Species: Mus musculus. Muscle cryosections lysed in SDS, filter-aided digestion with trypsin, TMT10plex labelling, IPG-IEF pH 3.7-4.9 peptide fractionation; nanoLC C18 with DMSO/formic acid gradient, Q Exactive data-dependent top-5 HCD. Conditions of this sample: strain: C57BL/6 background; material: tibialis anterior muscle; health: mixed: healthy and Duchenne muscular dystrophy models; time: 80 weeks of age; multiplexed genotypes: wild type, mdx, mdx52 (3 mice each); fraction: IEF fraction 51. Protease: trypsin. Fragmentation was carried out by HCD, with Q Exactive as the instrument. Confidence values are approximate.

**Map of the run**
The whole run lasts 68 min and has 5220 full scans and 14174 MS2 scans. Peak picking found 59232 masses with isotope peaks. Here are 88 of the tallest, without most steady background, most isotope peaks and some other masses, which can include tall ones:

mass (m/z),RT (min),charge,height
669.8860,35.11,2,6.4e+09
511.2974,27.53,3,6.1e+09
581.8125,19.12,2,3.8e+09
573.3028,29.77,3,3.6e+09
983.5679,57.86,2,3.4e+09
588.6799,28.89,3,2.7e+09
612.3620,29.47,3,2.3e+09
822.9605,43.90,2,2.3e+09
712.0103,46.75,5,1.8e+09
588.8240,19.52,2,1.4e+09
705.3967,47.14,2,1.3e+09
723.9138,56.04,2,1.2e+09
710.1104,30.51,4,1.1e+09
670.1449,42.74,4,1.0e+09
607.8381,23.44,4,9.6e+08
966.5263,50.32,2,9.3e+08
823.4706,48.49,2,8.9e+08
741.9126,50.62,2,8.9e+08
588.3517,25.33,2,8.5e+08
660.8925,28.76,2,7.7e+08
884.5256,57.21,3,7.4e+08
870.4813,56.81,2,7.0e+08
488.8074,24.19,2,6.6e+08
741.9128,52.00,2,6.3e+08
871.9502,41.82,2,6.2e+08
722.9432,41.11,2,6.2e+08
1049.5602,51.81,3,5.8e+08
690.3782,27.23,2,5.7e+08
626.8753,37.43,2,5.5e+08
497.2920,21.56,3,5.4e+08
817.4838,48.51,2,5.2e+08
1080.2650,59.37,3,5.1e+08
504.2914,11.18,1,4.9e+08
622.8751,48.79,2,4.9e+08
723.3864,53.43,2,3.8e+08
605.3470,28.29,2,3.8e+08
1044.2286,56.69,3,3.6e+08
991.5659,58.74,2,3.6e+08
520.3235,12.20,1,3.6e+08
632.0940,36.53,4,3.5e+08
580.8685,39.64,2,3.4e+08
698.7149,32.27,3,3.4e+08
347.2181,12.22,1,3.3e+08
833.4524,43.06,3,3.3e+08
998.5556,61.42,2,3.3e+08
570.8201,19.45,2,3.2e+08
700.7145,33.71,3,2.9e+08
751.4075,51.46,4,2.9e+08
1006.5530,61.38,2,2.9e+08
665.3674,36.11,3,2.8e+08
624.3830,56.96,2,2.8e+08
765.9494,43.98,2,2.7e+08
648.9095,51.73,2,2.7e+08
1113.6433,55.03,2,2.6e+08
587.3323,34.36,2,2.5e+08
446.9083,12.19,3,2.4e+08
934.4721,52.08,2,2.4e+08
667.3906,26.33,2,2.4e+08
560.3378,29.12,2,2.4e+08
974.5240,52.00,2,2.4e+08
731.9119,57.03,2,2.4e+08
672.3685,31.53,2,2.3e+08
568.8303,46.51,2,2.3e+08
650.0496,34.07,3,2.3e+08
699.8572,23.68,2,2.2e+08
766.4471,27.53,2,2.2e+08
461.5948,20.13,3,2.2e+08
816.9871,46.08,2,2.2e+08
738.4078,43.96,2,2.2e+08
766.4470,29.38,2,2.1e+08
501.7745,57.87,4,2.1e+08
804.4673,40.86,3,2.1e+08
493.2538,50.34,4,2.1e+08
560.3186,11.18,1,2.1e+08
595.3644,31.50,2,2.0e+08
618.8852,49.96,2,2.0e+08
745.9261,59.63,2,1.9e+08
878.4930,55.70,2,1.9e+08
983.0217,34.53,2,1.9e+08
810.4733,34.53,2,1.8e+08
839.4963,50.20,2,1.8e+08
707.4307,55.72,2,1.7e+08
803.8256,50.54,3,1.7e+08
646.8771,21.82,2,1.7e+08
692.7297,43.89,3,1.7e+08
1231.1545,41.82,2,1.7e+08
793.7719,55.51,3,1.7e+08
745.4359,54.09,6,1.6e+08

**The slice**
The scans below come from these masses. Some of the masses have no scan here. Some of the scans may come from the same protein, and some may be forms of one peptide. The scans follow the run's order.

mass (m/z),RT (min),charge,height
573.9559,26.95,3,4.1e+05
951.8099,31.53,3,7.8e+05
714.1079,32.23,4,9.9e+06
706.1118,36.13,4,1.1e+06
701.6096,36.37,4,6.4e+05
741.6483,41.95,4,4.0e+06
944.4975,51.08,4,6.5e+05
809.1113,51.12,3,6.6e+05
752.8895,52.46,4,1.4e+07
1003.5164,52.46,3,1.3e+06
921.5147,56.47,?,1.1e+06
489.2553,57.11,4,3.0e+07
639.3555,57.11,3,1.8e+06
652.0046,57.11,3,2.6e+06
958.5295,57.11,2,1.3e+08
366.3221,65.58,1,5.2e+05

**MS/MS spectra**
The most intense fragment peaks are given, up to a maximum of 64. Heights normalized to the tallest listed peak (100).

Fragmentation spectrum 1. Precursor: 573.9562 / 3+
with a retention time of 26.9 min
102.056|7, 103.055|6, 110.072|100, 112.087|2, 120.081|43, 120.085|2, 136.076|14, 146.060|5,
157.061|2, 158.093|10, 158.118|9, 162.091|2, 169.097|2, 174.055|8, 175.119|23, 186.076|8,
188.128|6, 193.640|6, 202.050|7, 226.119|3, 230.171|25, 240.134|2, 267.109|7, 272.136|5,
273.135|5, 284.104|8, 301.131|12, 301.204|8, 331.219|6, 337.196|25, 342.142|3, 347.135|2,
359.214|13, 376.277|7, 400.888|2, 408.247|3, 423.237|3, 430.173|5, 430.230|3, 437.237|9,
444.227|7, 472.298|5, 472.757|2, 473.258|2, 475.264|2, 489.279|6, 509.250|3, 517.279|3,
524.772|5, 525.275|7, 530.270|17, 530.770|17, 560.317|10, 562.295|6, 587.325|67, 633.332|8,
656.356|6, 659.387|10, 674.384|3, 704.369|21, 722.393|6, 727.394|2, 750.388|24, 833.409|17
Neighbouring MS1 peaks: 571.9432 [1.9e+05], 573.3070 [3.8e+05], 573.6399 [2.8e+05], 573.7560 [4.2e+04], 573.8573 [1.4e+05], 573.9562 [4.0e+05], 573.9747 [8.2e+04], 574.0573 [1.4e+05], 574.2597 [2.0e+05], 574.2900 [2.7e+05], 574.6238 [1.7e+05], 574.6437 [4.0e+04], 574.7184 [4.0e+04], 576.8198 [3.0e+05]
Assignments: imm. E 102.056 | imm. H 110.072 | imm. R-17 112.087 | imm. Y 136.076 | y1-17 158.093 | y1 175.119 | tag ion 230.171 | int. HE 267.109 | y5-17(2+) 273.135 | int. YH 301.131 | a1 331.219 | b1 359.214 | int. YHE 430.173 | b5(2+) 444.227 | b2 472.298 | y4 475.264 | y5 562.295 | b3 587.325 | y6 633.332 | y7 704.369 | a4 722.393 | b4 750.388 | y8 833.409
Top hit: [TMT6plex]-ELDYHEAASVNSR [99%]
Protein: Alpha-actinin-3 (Actn3, O88990)

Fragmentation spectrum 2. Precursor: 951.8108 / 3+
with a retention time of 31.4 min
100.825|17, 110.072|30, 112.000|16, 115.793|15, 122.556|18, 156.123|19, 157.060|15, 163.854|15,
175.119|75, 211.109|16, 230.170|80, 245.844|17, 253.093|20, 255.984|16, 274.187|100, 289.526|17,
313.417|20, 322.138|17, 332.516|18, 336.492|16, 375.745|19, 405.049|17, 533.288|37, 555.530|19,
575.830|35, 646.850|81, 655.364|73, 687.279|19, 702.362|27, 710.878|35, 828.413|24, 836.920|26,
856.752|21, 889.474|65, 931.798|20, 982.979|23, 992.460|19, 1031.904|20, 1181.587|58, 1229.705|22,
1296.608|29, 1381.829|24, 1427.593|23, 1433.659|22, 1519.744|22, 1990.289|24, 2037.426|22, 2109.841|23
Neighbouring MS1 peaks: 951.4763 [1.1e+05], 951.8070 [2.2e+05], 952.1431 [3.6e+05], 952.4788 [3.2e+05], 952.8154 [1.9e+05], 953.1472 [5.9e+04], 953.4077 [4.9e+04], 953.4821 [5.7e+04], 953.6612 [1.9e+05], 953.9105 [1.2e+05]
Assignments: imm. H 110.072 | y1 175.119 | tag ion 230.170 | int. HD 253.093 | y2 274.187 | b5(2+) 533.288 | b7(2+) 646.850 | b8-17(2+) 702.362 | b8(2+) 710.878 | b10-17(2+) 828.413 | b10(2+) 836.920 | y8 889.474 | b12(2+) 982.979 | y10 1181.587 | y11 1296.608 | y12 1433.659
Top hit: [TMT6plex]-GK[TMT6plex]EEM[Dioxidation]LNQHDYESASLQEVR [40%]
Protein: Alpha-actinin-3 (Actn3, O88990), if the peptide is right

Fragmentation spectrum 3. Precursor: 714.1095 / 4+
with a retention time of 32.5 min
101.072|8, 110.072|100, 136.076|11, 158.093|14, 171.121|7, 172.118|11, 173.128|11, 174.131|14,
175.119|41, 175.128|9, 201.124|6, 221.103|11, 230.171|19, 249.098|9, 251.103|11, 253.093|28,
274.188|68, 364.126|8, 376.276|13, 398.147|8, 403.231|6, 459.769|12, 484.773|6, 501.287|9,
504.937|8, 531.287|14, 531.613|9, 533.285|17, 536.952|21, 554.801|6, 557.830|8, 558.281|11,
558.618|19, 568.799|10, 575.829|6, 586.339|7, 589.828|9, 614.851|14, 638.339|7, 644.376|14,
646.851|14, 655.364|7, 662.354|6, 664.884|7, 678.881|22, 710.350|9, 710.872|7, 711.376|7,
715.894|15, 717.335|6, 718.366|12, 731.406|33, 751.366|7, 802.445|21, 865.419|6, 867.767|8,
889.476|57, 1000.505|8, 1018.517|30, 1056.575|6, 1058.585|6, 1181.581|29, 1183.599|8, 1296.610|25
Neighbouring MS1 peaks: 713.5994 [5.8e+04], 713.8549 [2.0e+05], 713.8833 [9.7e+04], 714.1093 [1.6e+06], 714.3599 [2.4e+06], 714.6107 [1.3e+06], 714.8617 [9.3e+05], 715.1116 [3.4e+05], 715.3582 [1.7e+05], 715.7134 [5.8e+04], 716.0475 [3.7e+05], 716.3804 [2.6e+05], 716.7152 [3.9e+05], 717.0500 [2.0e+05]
Assignments: imm. Q 101.072 | imm. H 110.072 | imm. Y 136.076 | y1-17 158.093 | int. SL-28 173.128 | y1 175.119 | int. SL 201.124 | tag ion 230.171 | int. HD 253.093 | y2 274.188 | y3 403.231 | y4 531.287 | b5(2+) 533.285 | b10(3+) 558.281 | b10(3+) 13C 558.618 | b6(2+) 589.828 | b7-17(2+) 638.339 | y5 644.376 | b7(2+) 646.851 | y12(2+) 717.335 | y6 731.406 | y7 802.445 | y8 889.476 | y9-18 1000.505 | y9 1018.517 | y10 1181.581 | y11 1296.610
Top hit: [TMT6plex]-GK[TMT6plex]EEM[Dioxidation]LNQHDYESASLQEVR [85%]
Protein: Alpha-actinin-3 (Actn3, O88990)

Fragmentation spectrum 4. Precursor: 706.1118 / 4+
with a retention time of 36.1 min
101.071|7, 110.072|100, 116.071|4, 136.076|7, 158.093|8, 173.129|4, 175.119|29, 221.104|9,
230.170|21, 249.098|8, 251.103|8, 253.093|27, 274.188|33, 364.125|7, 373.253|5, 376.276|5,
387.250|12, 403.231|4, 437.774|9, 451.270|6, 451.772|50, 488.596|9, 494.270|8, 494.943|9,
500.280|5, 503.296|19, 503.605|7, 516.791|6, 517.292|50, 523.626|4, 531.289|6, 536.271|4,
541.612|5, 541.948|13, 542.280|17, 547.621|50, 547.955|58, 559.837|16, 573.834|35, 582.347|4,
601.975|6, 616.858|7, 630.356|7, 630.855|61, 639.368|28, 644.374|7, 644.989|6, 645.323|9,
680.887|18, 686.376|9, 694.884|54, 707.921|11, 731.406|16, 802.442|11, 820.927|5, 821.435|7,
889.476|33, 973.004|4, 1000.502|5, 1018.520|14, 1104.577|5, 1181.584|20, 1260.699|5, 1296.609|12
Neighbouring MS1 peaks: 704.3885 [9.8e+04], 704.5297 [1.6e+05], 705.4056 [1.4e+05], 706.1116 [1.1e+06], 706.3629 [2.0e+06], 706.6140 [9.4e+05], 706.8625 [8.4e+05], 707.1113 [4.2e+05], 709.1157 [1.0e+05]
Relative to scan 3, this peptide measures about 31.99 Da lighter. Shared peaks include scan 3's y4, y5, y6, y7, y8, y9, y10 and y11. Moved by the same mass, divided by the ion's charge: that scan's b5(2+) to 517.292, b6(2+) to 573.834, b7(2+) to 630.855, b10(3+) to 547.621.
Assignments: imm. Q 101.071 | imm. H 110.072 | imm. Y 136.076 | y1-17 158.093 | y1 175.119 | tag ion 230.170 | int. HD 253.093 | y2 274.188 | b3(2+) 387.250 | y3 403.231 | b4(2+) 451.772 | b5(2+) 517.292 | y4 531.289 | b10(3+) 547.621 | b10(3+) 13C 547.955 | b6(2+) 573.834 | b11(3+) 601.975 | b7(2+) 630.855 | y5 644.374 | b12(3+) 644.989 | b12(3+) 13C 645.323 | b8-17(2+) 686.376 | b8(2+) 694.884 | y6 731.406 | y7 802.442 | b10(2+) 820.927 | b10(2+) 13C 821.435 | y8 889.476 | y9-18 1000.502 | y9 1018.520 | y10 1181.584 | b7 1260.699 | y11 1296.609
Top hit: [TMT6plex]-GK[TMT6plex]EEMLNQHDYESASLQEVR [99%]
Protein: Alpha-actinin-3 (Actn3, O88990)

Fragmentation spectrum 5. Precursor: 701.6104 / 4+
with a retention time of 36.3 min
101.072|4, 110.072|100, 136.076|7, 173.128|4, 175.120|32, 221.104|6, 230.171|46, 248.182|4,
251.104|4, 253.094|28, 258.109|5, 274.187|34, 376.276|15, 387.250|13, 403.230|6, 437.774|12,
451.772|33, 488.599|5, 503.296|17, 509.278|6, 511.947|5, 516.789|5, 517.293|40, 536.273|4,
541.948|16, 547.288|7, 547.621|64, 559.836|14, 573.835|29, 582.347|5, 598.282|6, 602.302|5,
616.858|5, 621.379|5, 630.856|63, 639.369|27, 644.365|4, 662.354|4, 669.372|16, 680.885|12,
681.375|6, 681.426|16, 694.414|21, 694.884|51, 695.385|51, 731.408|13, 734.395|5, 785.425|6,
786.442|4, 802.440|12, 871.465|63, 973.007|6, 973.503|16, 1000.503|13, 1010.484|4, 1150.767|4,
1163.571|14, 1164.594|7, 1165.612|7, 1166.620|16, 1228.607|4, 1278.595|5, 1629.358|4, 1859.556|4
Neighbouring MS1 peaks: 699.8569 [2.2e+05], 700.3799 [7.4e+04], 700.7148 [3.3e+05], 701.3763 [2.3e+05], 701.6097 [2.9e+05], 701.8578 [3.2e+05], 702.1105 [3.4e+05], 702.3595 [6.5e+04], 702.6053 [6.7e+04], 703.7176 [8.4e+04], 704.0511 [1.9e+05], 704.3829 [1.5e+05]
Compared with scan 4, this peptide measures about 18.01 Da lighter. The peaks in common include scan 4's b7(2+), b8(2+), b10(3+), y1, y2, y3, y6 and y7. Moved by the same mass: that scan's y8 to 871.465, y9 to 1000.503, y10 to 1163.571, y11 to 1278.595.
Assignments: imm. Q 101.072 | imm. H 110.072 | imm. Y 136.076 | y1 175.120 | tag ion 230.171 | int. HD 253.094 | int. QE 258.109 | y2 274.187 | b3(2+) 387.250 | y3 403.230 | b4(2+) 451.772 | b9(3+) 509.278 | b5(2+) 517.293 | b10(3+) 547.621 | b6(2+) 573.835 | b7(2+) 630.856 | b8(2+) 694.884 | b8(2+) 13C 695.385 | y6 731.408 | y7 802.440 | y8 871.465 | y9 1000.503 | y10 1163.571 | y11 1278.595
Top hit: [TMT6plex]-GK[TMT6plex]EEMLNQHDYES[Dehydrated]ASLQEVR [90%]
Protein: Alpha-actinin-3 (Actn3, O88990)

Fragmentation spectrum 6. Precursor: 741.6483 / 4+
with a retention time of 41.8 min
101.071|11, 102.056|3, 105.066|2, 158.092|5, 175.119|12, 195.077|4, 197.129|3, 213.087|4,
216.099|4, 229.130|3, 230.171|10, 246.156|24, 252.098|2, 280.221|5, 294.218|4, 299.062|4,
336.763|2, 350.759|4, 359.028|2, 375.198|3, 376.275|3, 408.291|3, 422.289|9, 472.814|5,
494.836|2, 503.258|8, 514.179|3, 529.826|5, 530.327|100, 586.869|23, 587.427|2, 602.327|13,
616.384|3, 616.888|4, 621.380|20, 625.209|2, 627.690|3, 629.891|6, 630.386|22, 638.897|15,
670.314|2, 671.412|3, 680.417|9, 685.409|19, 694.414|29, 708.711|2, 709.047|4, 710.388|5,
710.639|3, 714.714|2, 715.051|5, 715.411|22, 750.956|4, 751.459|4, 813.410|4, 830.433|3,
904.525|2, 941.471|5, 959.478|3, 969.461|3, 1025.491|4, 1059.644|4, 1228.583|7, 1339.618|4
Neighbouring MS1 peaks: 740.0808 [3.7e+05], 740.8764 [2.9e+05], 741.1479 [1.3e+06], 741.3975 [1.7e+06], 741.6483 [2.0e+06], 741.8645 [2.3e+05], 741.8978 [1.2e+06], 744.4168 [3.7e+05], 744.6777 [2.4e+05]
Assignments: -
Top hit: unassigned

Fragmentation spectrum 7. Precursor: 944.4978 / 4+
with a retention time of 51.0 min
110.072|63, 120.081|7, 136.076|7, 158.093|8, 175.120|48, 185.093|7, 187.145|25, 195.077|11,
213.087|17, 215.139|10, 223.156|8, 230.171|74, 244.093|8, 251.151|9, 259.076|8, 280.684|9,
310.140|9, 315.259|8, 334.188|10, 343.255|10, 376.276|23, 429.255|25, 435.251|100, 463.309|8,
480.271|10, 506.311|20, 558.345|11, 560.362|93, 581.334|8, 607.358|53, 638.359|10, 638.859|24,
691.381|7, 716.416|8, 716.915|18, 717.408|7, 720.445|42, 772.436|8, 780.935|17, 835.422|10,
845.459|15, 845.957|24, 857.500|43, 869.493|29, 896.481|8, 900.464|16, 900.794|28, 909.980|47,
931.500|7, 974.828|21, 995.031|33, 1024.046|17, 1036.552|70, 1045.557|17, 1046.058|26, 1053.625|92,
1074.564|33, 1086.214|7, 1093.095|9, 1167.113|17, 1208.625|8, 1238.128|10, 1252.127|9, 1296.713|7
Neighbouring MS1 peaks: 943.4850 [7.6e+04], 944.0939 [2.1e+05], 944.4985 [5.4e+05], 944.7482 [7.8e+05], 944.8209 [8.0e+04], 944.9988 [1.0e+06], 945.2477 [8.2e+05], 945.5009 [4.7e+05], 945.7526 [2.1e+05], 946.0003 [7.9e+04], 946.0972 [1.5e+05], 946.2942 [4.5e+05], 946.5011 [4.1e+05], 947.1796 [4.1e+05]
Assignments: imm. H 110.072 | imm. F 120.081 | y1-17 158.093 | y1 175.120 | int. TI-28 187.145 | int. TI 215.139 | int. HL-28 223.156 | tag ion 230.171 | int. NE 244.093 | int. HL 251.151 | a1 315.259 | int. PVH 334.188 | b1 343.255 | y7(2+) 429.255 | y4 506.311 | b3 558.345 | y5 607.358 | b9(2+) 716.416 | y6 720.445 | b10(2+) 780.935 | b11(2+) 845.459 | b11(2+) 13C 845.957 | y7 857.500 | b12(2+) 909.980 | b14(2+) 995.031 | b15-18(2+) 1036.552 | b15(2+) 1045.557 | b15(2+) 13C 1046.058 | y9 1053.625 | b8 1074.564 | b16-18(2+) 1093.095 | y11 1296.713
Top hit: [TMT6plex]-LSQTSNVDK[TMT6plex]EEEAVTIEM[Oxidation]NEPVHLTFALR [99%]
Protein: Proliferating cell nuclear antigen (Pcna, P17918)

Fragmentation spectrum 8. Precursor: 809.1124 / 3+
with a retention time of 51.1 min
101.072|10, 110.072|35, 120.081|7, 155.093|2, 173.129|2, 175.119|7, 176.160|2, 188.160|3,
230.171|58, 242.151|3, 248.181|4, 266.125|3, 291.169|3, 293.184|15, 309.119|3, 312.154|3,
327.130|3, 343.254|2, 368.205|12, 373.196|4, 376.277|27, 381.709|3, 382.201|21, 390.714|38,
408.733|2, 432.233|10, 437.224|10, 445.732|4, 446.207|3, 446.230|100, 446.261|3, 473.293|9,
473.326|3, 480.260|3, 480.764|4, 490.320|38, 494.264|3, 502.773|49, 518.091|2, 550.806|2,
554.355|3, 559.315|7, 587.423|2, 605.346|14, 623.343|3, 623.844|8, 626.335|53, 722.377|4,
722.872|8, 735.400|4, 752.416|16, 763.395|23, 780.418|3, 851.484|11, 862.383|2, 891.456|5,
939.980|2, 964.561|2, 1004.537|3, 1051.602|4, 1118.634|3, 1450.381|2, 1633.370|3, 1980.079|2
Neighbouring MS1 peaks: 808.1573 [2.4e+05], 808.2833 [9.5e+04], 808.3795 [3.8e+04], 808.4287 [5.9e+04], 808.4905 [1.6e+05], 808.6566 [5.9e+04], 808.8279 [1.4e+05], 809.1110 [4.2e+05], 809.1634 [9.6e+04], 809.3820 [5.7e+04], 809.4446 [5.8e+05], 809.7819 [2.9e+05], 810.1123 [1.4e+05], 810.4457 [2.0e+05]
Assignments: imm. Q 101.072 | imm. H 110.072 | imm. F 120.081 | tag ion 230.171 | int. QL 242.151 | int. HQ 266.125 | b1 343.254 | b5-18(2+) 373.196 | y1 376.277 | b5(2+) 382.201 | b6-18(2+) 437.224 | b6(2+) 446.230 | y2-17 473.293 | y2 490.320 | b7-17(2+) 494.264 | b7(2+) 502.773 | b8-17(2+) 550.806 | b8(2+) 559.315 | y3 605.346 | b9(2+) 623.343 | b4 626.335 | b11-18(2+) 722.377 | b11-17(2+) 722.872 | a5 735.400 | y4 752.416 | b5 763.395 | y5 851.484 | b6 891.456 | y6 964.561 | b7 1004.537 | y7 1051.602
Top hit: [TMT6plex]-LEGD[Dehydrated]HQLLQESLVFDNK[TMT6plex] [75%] or [TMT6plex]-LE[Dehydrated]GDHQLLQESLVFDNK[TMT6plex] [10%]
The peaks do not settle the modification site.
Protein: Alpha-actinin-3 (Actn3, O88990)

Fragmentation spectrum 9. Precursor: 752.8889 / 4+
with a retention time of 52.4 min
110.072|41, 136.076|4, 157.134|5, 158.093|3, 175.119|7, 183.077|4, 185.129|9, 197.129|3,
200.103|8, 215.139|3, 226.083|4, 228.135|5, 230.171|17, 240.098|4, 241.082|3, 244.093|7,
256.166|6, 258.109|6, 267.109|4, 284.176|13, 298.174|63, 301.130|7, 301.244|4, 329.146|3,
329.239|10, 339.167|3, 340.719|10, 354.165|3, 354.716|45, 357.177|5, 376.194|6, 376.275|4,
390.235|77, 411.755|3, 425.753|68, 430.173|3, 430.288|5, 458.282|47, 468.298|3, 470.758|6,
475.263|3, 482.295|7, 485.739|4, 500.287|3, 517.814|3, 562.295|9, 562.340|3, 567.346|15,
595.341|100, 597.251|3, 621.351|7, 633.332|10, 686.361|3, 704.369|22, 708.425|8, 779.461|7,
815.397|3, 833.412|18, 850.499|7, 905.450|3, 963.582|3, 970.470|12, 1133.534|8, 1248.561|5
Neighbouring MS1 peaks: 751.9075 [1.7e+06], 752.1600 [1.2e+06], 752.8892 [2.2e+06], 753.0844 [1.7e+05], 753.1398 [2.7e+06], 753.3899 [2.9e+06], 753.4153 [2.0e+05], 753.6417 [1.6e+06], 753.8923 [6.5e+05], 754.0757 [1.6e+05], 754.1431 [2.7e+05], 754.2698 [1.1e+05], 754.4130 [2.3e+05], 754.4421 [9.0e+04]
Compared with scan 1, this peptide measures about 1288.68 Da heavier. Recurring here: scan 1's y1, y4, y5, y6, y7 and y8.
Assignments: imm. H 110.072 | imm. Y 136.076 | int. IA-28 157.134 | y1-17 158.093 | y1 175.119 | int. IA 185.129 | int. AQ 200.103 | int. NE-18 226.083 | int. LN 228.135 | tag ion 230.171 | int. QE-18 240.098 | int. NE 244.093 | int. IAA 256.166 | int. QE 258.109 | int. EH 267.109 | b3(2+) 298.174 | int. YH 301.130 | a1 301.244 | int. AQE 329.146 | b1 329.239 | int. ELN-18 339.167 | b4(2+) 354.716 | int. ELN 357.177 | y3 376.194 | b5(2+) 390.235 | b6(2+) 425.753 | int. YHE 430.173 | a2 430.288 | b2 458.282 | y4 475.263 | b7(2+) 482.295 | y9(2+) 485.739 | b8(2+) 517.814 | y5 562.295 | a3 567.346 | b3 595.341 | y6 633.332 | y7-18 686.361 | y7 704.369 | b4 708.425 | b5 779.461 | y8-18 815.397 | y8 833.412 | b6 850.499 | b7 963.582 | y9 970.470 | y10 1133.534 | y11 1248.561
Top hit: [TMT6plex]-VEHIAALAQELNELDYHEAASVNSR [99%]
Protein: Alpha-actinin-3 (Actn3, O88990)

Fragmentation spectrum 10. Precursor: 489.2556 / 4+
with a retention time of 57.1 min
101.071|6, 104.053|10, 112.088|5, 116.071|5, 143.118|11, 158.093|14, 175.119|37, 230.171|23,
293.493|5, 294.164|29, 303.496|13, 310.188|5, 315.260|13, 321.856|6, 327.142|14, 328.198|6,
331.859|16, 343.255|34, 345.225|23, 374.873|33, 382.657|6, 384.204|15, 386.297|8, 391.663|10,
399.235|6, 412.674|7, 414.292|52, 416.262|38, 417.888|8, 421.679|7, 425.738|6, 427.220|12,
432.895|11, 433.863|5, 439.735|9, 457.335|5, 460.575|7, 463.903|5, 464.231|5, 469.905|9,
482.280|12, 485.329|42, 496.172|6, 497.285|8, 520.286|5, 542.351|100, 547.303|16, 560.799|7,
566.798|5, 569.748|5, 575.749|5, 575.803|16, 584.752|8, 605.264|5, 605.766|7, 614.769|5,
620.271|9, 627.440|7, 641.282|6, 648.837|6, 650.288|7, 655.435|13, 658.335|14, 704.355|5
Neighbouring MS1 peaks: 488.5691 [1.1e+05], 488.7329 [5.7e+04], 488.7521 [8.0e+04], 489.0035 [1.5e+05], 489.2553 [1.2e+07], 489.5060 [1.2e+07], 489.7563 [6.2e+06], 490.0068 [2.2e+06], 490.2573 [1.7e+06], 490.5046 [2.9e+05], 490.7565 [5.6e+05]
Assignments: imm. Q 101.071 | imm. M 104.053 | imm. R-17 112.088 | y1-17 158.093 | y1 175.119 | tag ion 230.171 | a1 315.260 | y3-17 328.198 | b1 343.255 | y3 345.225 | a2 386.297 | y4-17 399.235 | y7-18(2+) 412.674 | b2 414.292 | y4 416.262 | y7(2+) 421.679 | a3 457.335 | b3 485.329 | b4 542.351 | y5 547.303 | y11-18(2+) 605.766 | y11(2+) 614.769 | a5 627.440 | y12-18(2+) 641.282 | y12(2+) 650.288 | b5 655.435 | y6-17 658.335
Top hit: [TMT6plex]-LAAGLAGSLEEQMAGLR + a calcium ion in place of two protons (+37.947 Da) (site open) [90%]
Protein: Alpha-actinin-3 (Actn3, O88990)

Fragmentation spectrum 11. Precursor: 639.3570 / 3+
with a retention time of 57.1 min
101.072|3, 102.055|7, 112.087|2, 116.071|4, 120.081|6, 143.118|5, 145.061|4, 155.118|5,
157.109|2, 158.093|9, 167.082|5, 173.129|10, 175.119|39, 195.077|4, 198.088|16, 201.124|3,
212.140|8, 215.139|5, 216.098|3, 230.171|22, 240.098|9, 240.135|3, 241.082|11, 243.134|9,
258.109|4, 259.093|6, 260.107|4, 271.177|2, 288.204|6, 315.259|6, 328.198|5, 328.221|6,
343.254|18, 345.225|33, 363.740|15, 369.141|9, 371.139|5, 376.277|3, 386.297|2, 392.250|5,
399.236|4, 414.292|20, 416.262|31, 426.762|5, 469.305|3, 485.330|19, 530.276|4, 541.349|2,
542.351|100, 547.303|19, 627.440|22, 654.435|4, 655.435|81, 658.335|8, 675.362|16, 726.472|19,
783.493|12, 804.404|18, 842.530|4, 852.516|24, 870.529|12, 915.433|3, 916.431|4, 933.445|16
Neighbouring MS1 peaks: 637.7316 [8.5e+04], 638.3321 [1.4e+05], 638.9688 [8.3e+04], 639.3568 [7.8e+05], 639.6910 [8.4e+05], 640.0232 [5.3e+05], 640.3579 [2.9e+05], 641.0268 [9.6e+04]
Relative to scan 10, the neutral mass is about 37.94 Da lighter. Shared peaks include that scan's b2, b3, b4, b5, y1, y3, y4 and y5.
Assignments: imm. Q 101.072 | imm. E 102.055 | imm. R-17 112.087 | int. GS 145.061 | y1-18 157.109 | y1-17 158.093 | int. SL-28 173.129 | y1 175.119 | int. AGS-18 198.088 | int. SL 201.124 | int. LE-28 215.139 | int. AGS 216.098 | tag ion 230.171 | int. EQ-18 240.098 | int. EE-18 241.082 | int. LE 243.134 | int. EQ 258.109 | int. EE 259.093 | int. QM 260.107 | y2-17 271.177 | y2 288.204 | a1 315.259 | y3-17 328.198 | b1 343.254 | y3 345.225 | a2 386.297 | y4-17 399.236 | b2 414.292 | y4 416.262 | b3 485.330 | y5-17 530.276 | b4 542.351 | y5 547.303 | a5 627.440 | b5 655.435 | y6-17 658.335 | y6 675.362 | b6 726.472 | b7 783.493 | y7 804.404 | a8 842.530 | b8-18 852.516 | b8 870.529 | y8-18 915.433 | y8 933.445
Top hit: [TMT6plex]-LAAGLAGSLEEQMAGLR [99%]
Protein: Alpha-actinin-3 (Actn3, O88990)

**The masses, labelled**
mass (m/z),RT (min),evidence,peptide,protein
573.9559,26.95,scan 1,[TMT6plex]-ELDYHEAASVNSR,Actn3
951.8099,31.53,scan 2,[TMT6plex]-GK[TMT6plex]EEM[Dioxidation]LNQHDYESASLQEVR (only a guess),"Actn3, if the peptide is right"
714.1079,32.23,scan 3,[TMT6plex]-GK[TMT6plex]EEM[Dioxidation]LNQHDYESASLQEVR,Actn3
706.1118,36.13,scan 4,[TMT6plex]-GK[TMT6plex]EEMLNQHDYESASLQEVR,Actn3
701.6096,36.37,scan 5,[TMT6plex]-GK[TMT6plex]EEMLNQHDYES[Dehydrated]ASLQEVR,Actn3
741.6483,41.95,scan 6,unknown,-
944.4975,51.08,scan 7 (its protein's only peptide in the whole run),[TMT6plex]-LSQTSNVDK[TMT6plex]EEEAVTIEM[Oxidation]NEPVHLTFALR,Pcna (rests on one peptide)
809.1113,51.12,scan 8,[TMT6plex]-LEGD[Dehydrated]HQLLQESLVFDNK[TMT6plex] (site uncertain),Actn3
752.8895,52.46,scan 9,[TMT6plex]-VEHIAALAQELNELDYHEAASVNSR,Actn3
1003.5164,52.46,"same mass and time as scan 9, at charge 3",[TMT6plex]-VEHIAALAQELNELDYHEAASVNSR,Actn3
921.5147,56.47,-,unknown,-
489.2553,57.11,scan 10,[TMT6plex]-LAAGLAGSLEEQMAGLR + a calcium ion in place of two protons (+37.947 Da) (site open),Actn3
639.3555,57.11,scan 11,[TMT6plex]-LAAGLAGSLEEQMAGLR,Actn3
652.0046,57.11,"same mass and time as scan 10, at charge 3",[TMT6plex]-LAAGLAGSLEEQMAGLR with a calcium ion in place of two protons (+37.947 Da); the site is not settled,Actn3
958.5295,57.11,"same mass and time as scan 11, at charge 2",[TMT6plex]-LAAGLAGSLEEQMAGLR,Actn3
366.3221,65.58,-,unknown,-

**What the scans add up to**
- Scans 1, 3, 4, 5, 8, 9, 10 and 11: 5 peptides of Alpha-actinin-3 (Actn3, O88990). These scans cover residues 425-444, 464-488, 669-685 and 701-717 of its 900 residues. Scan 2 may belong here too.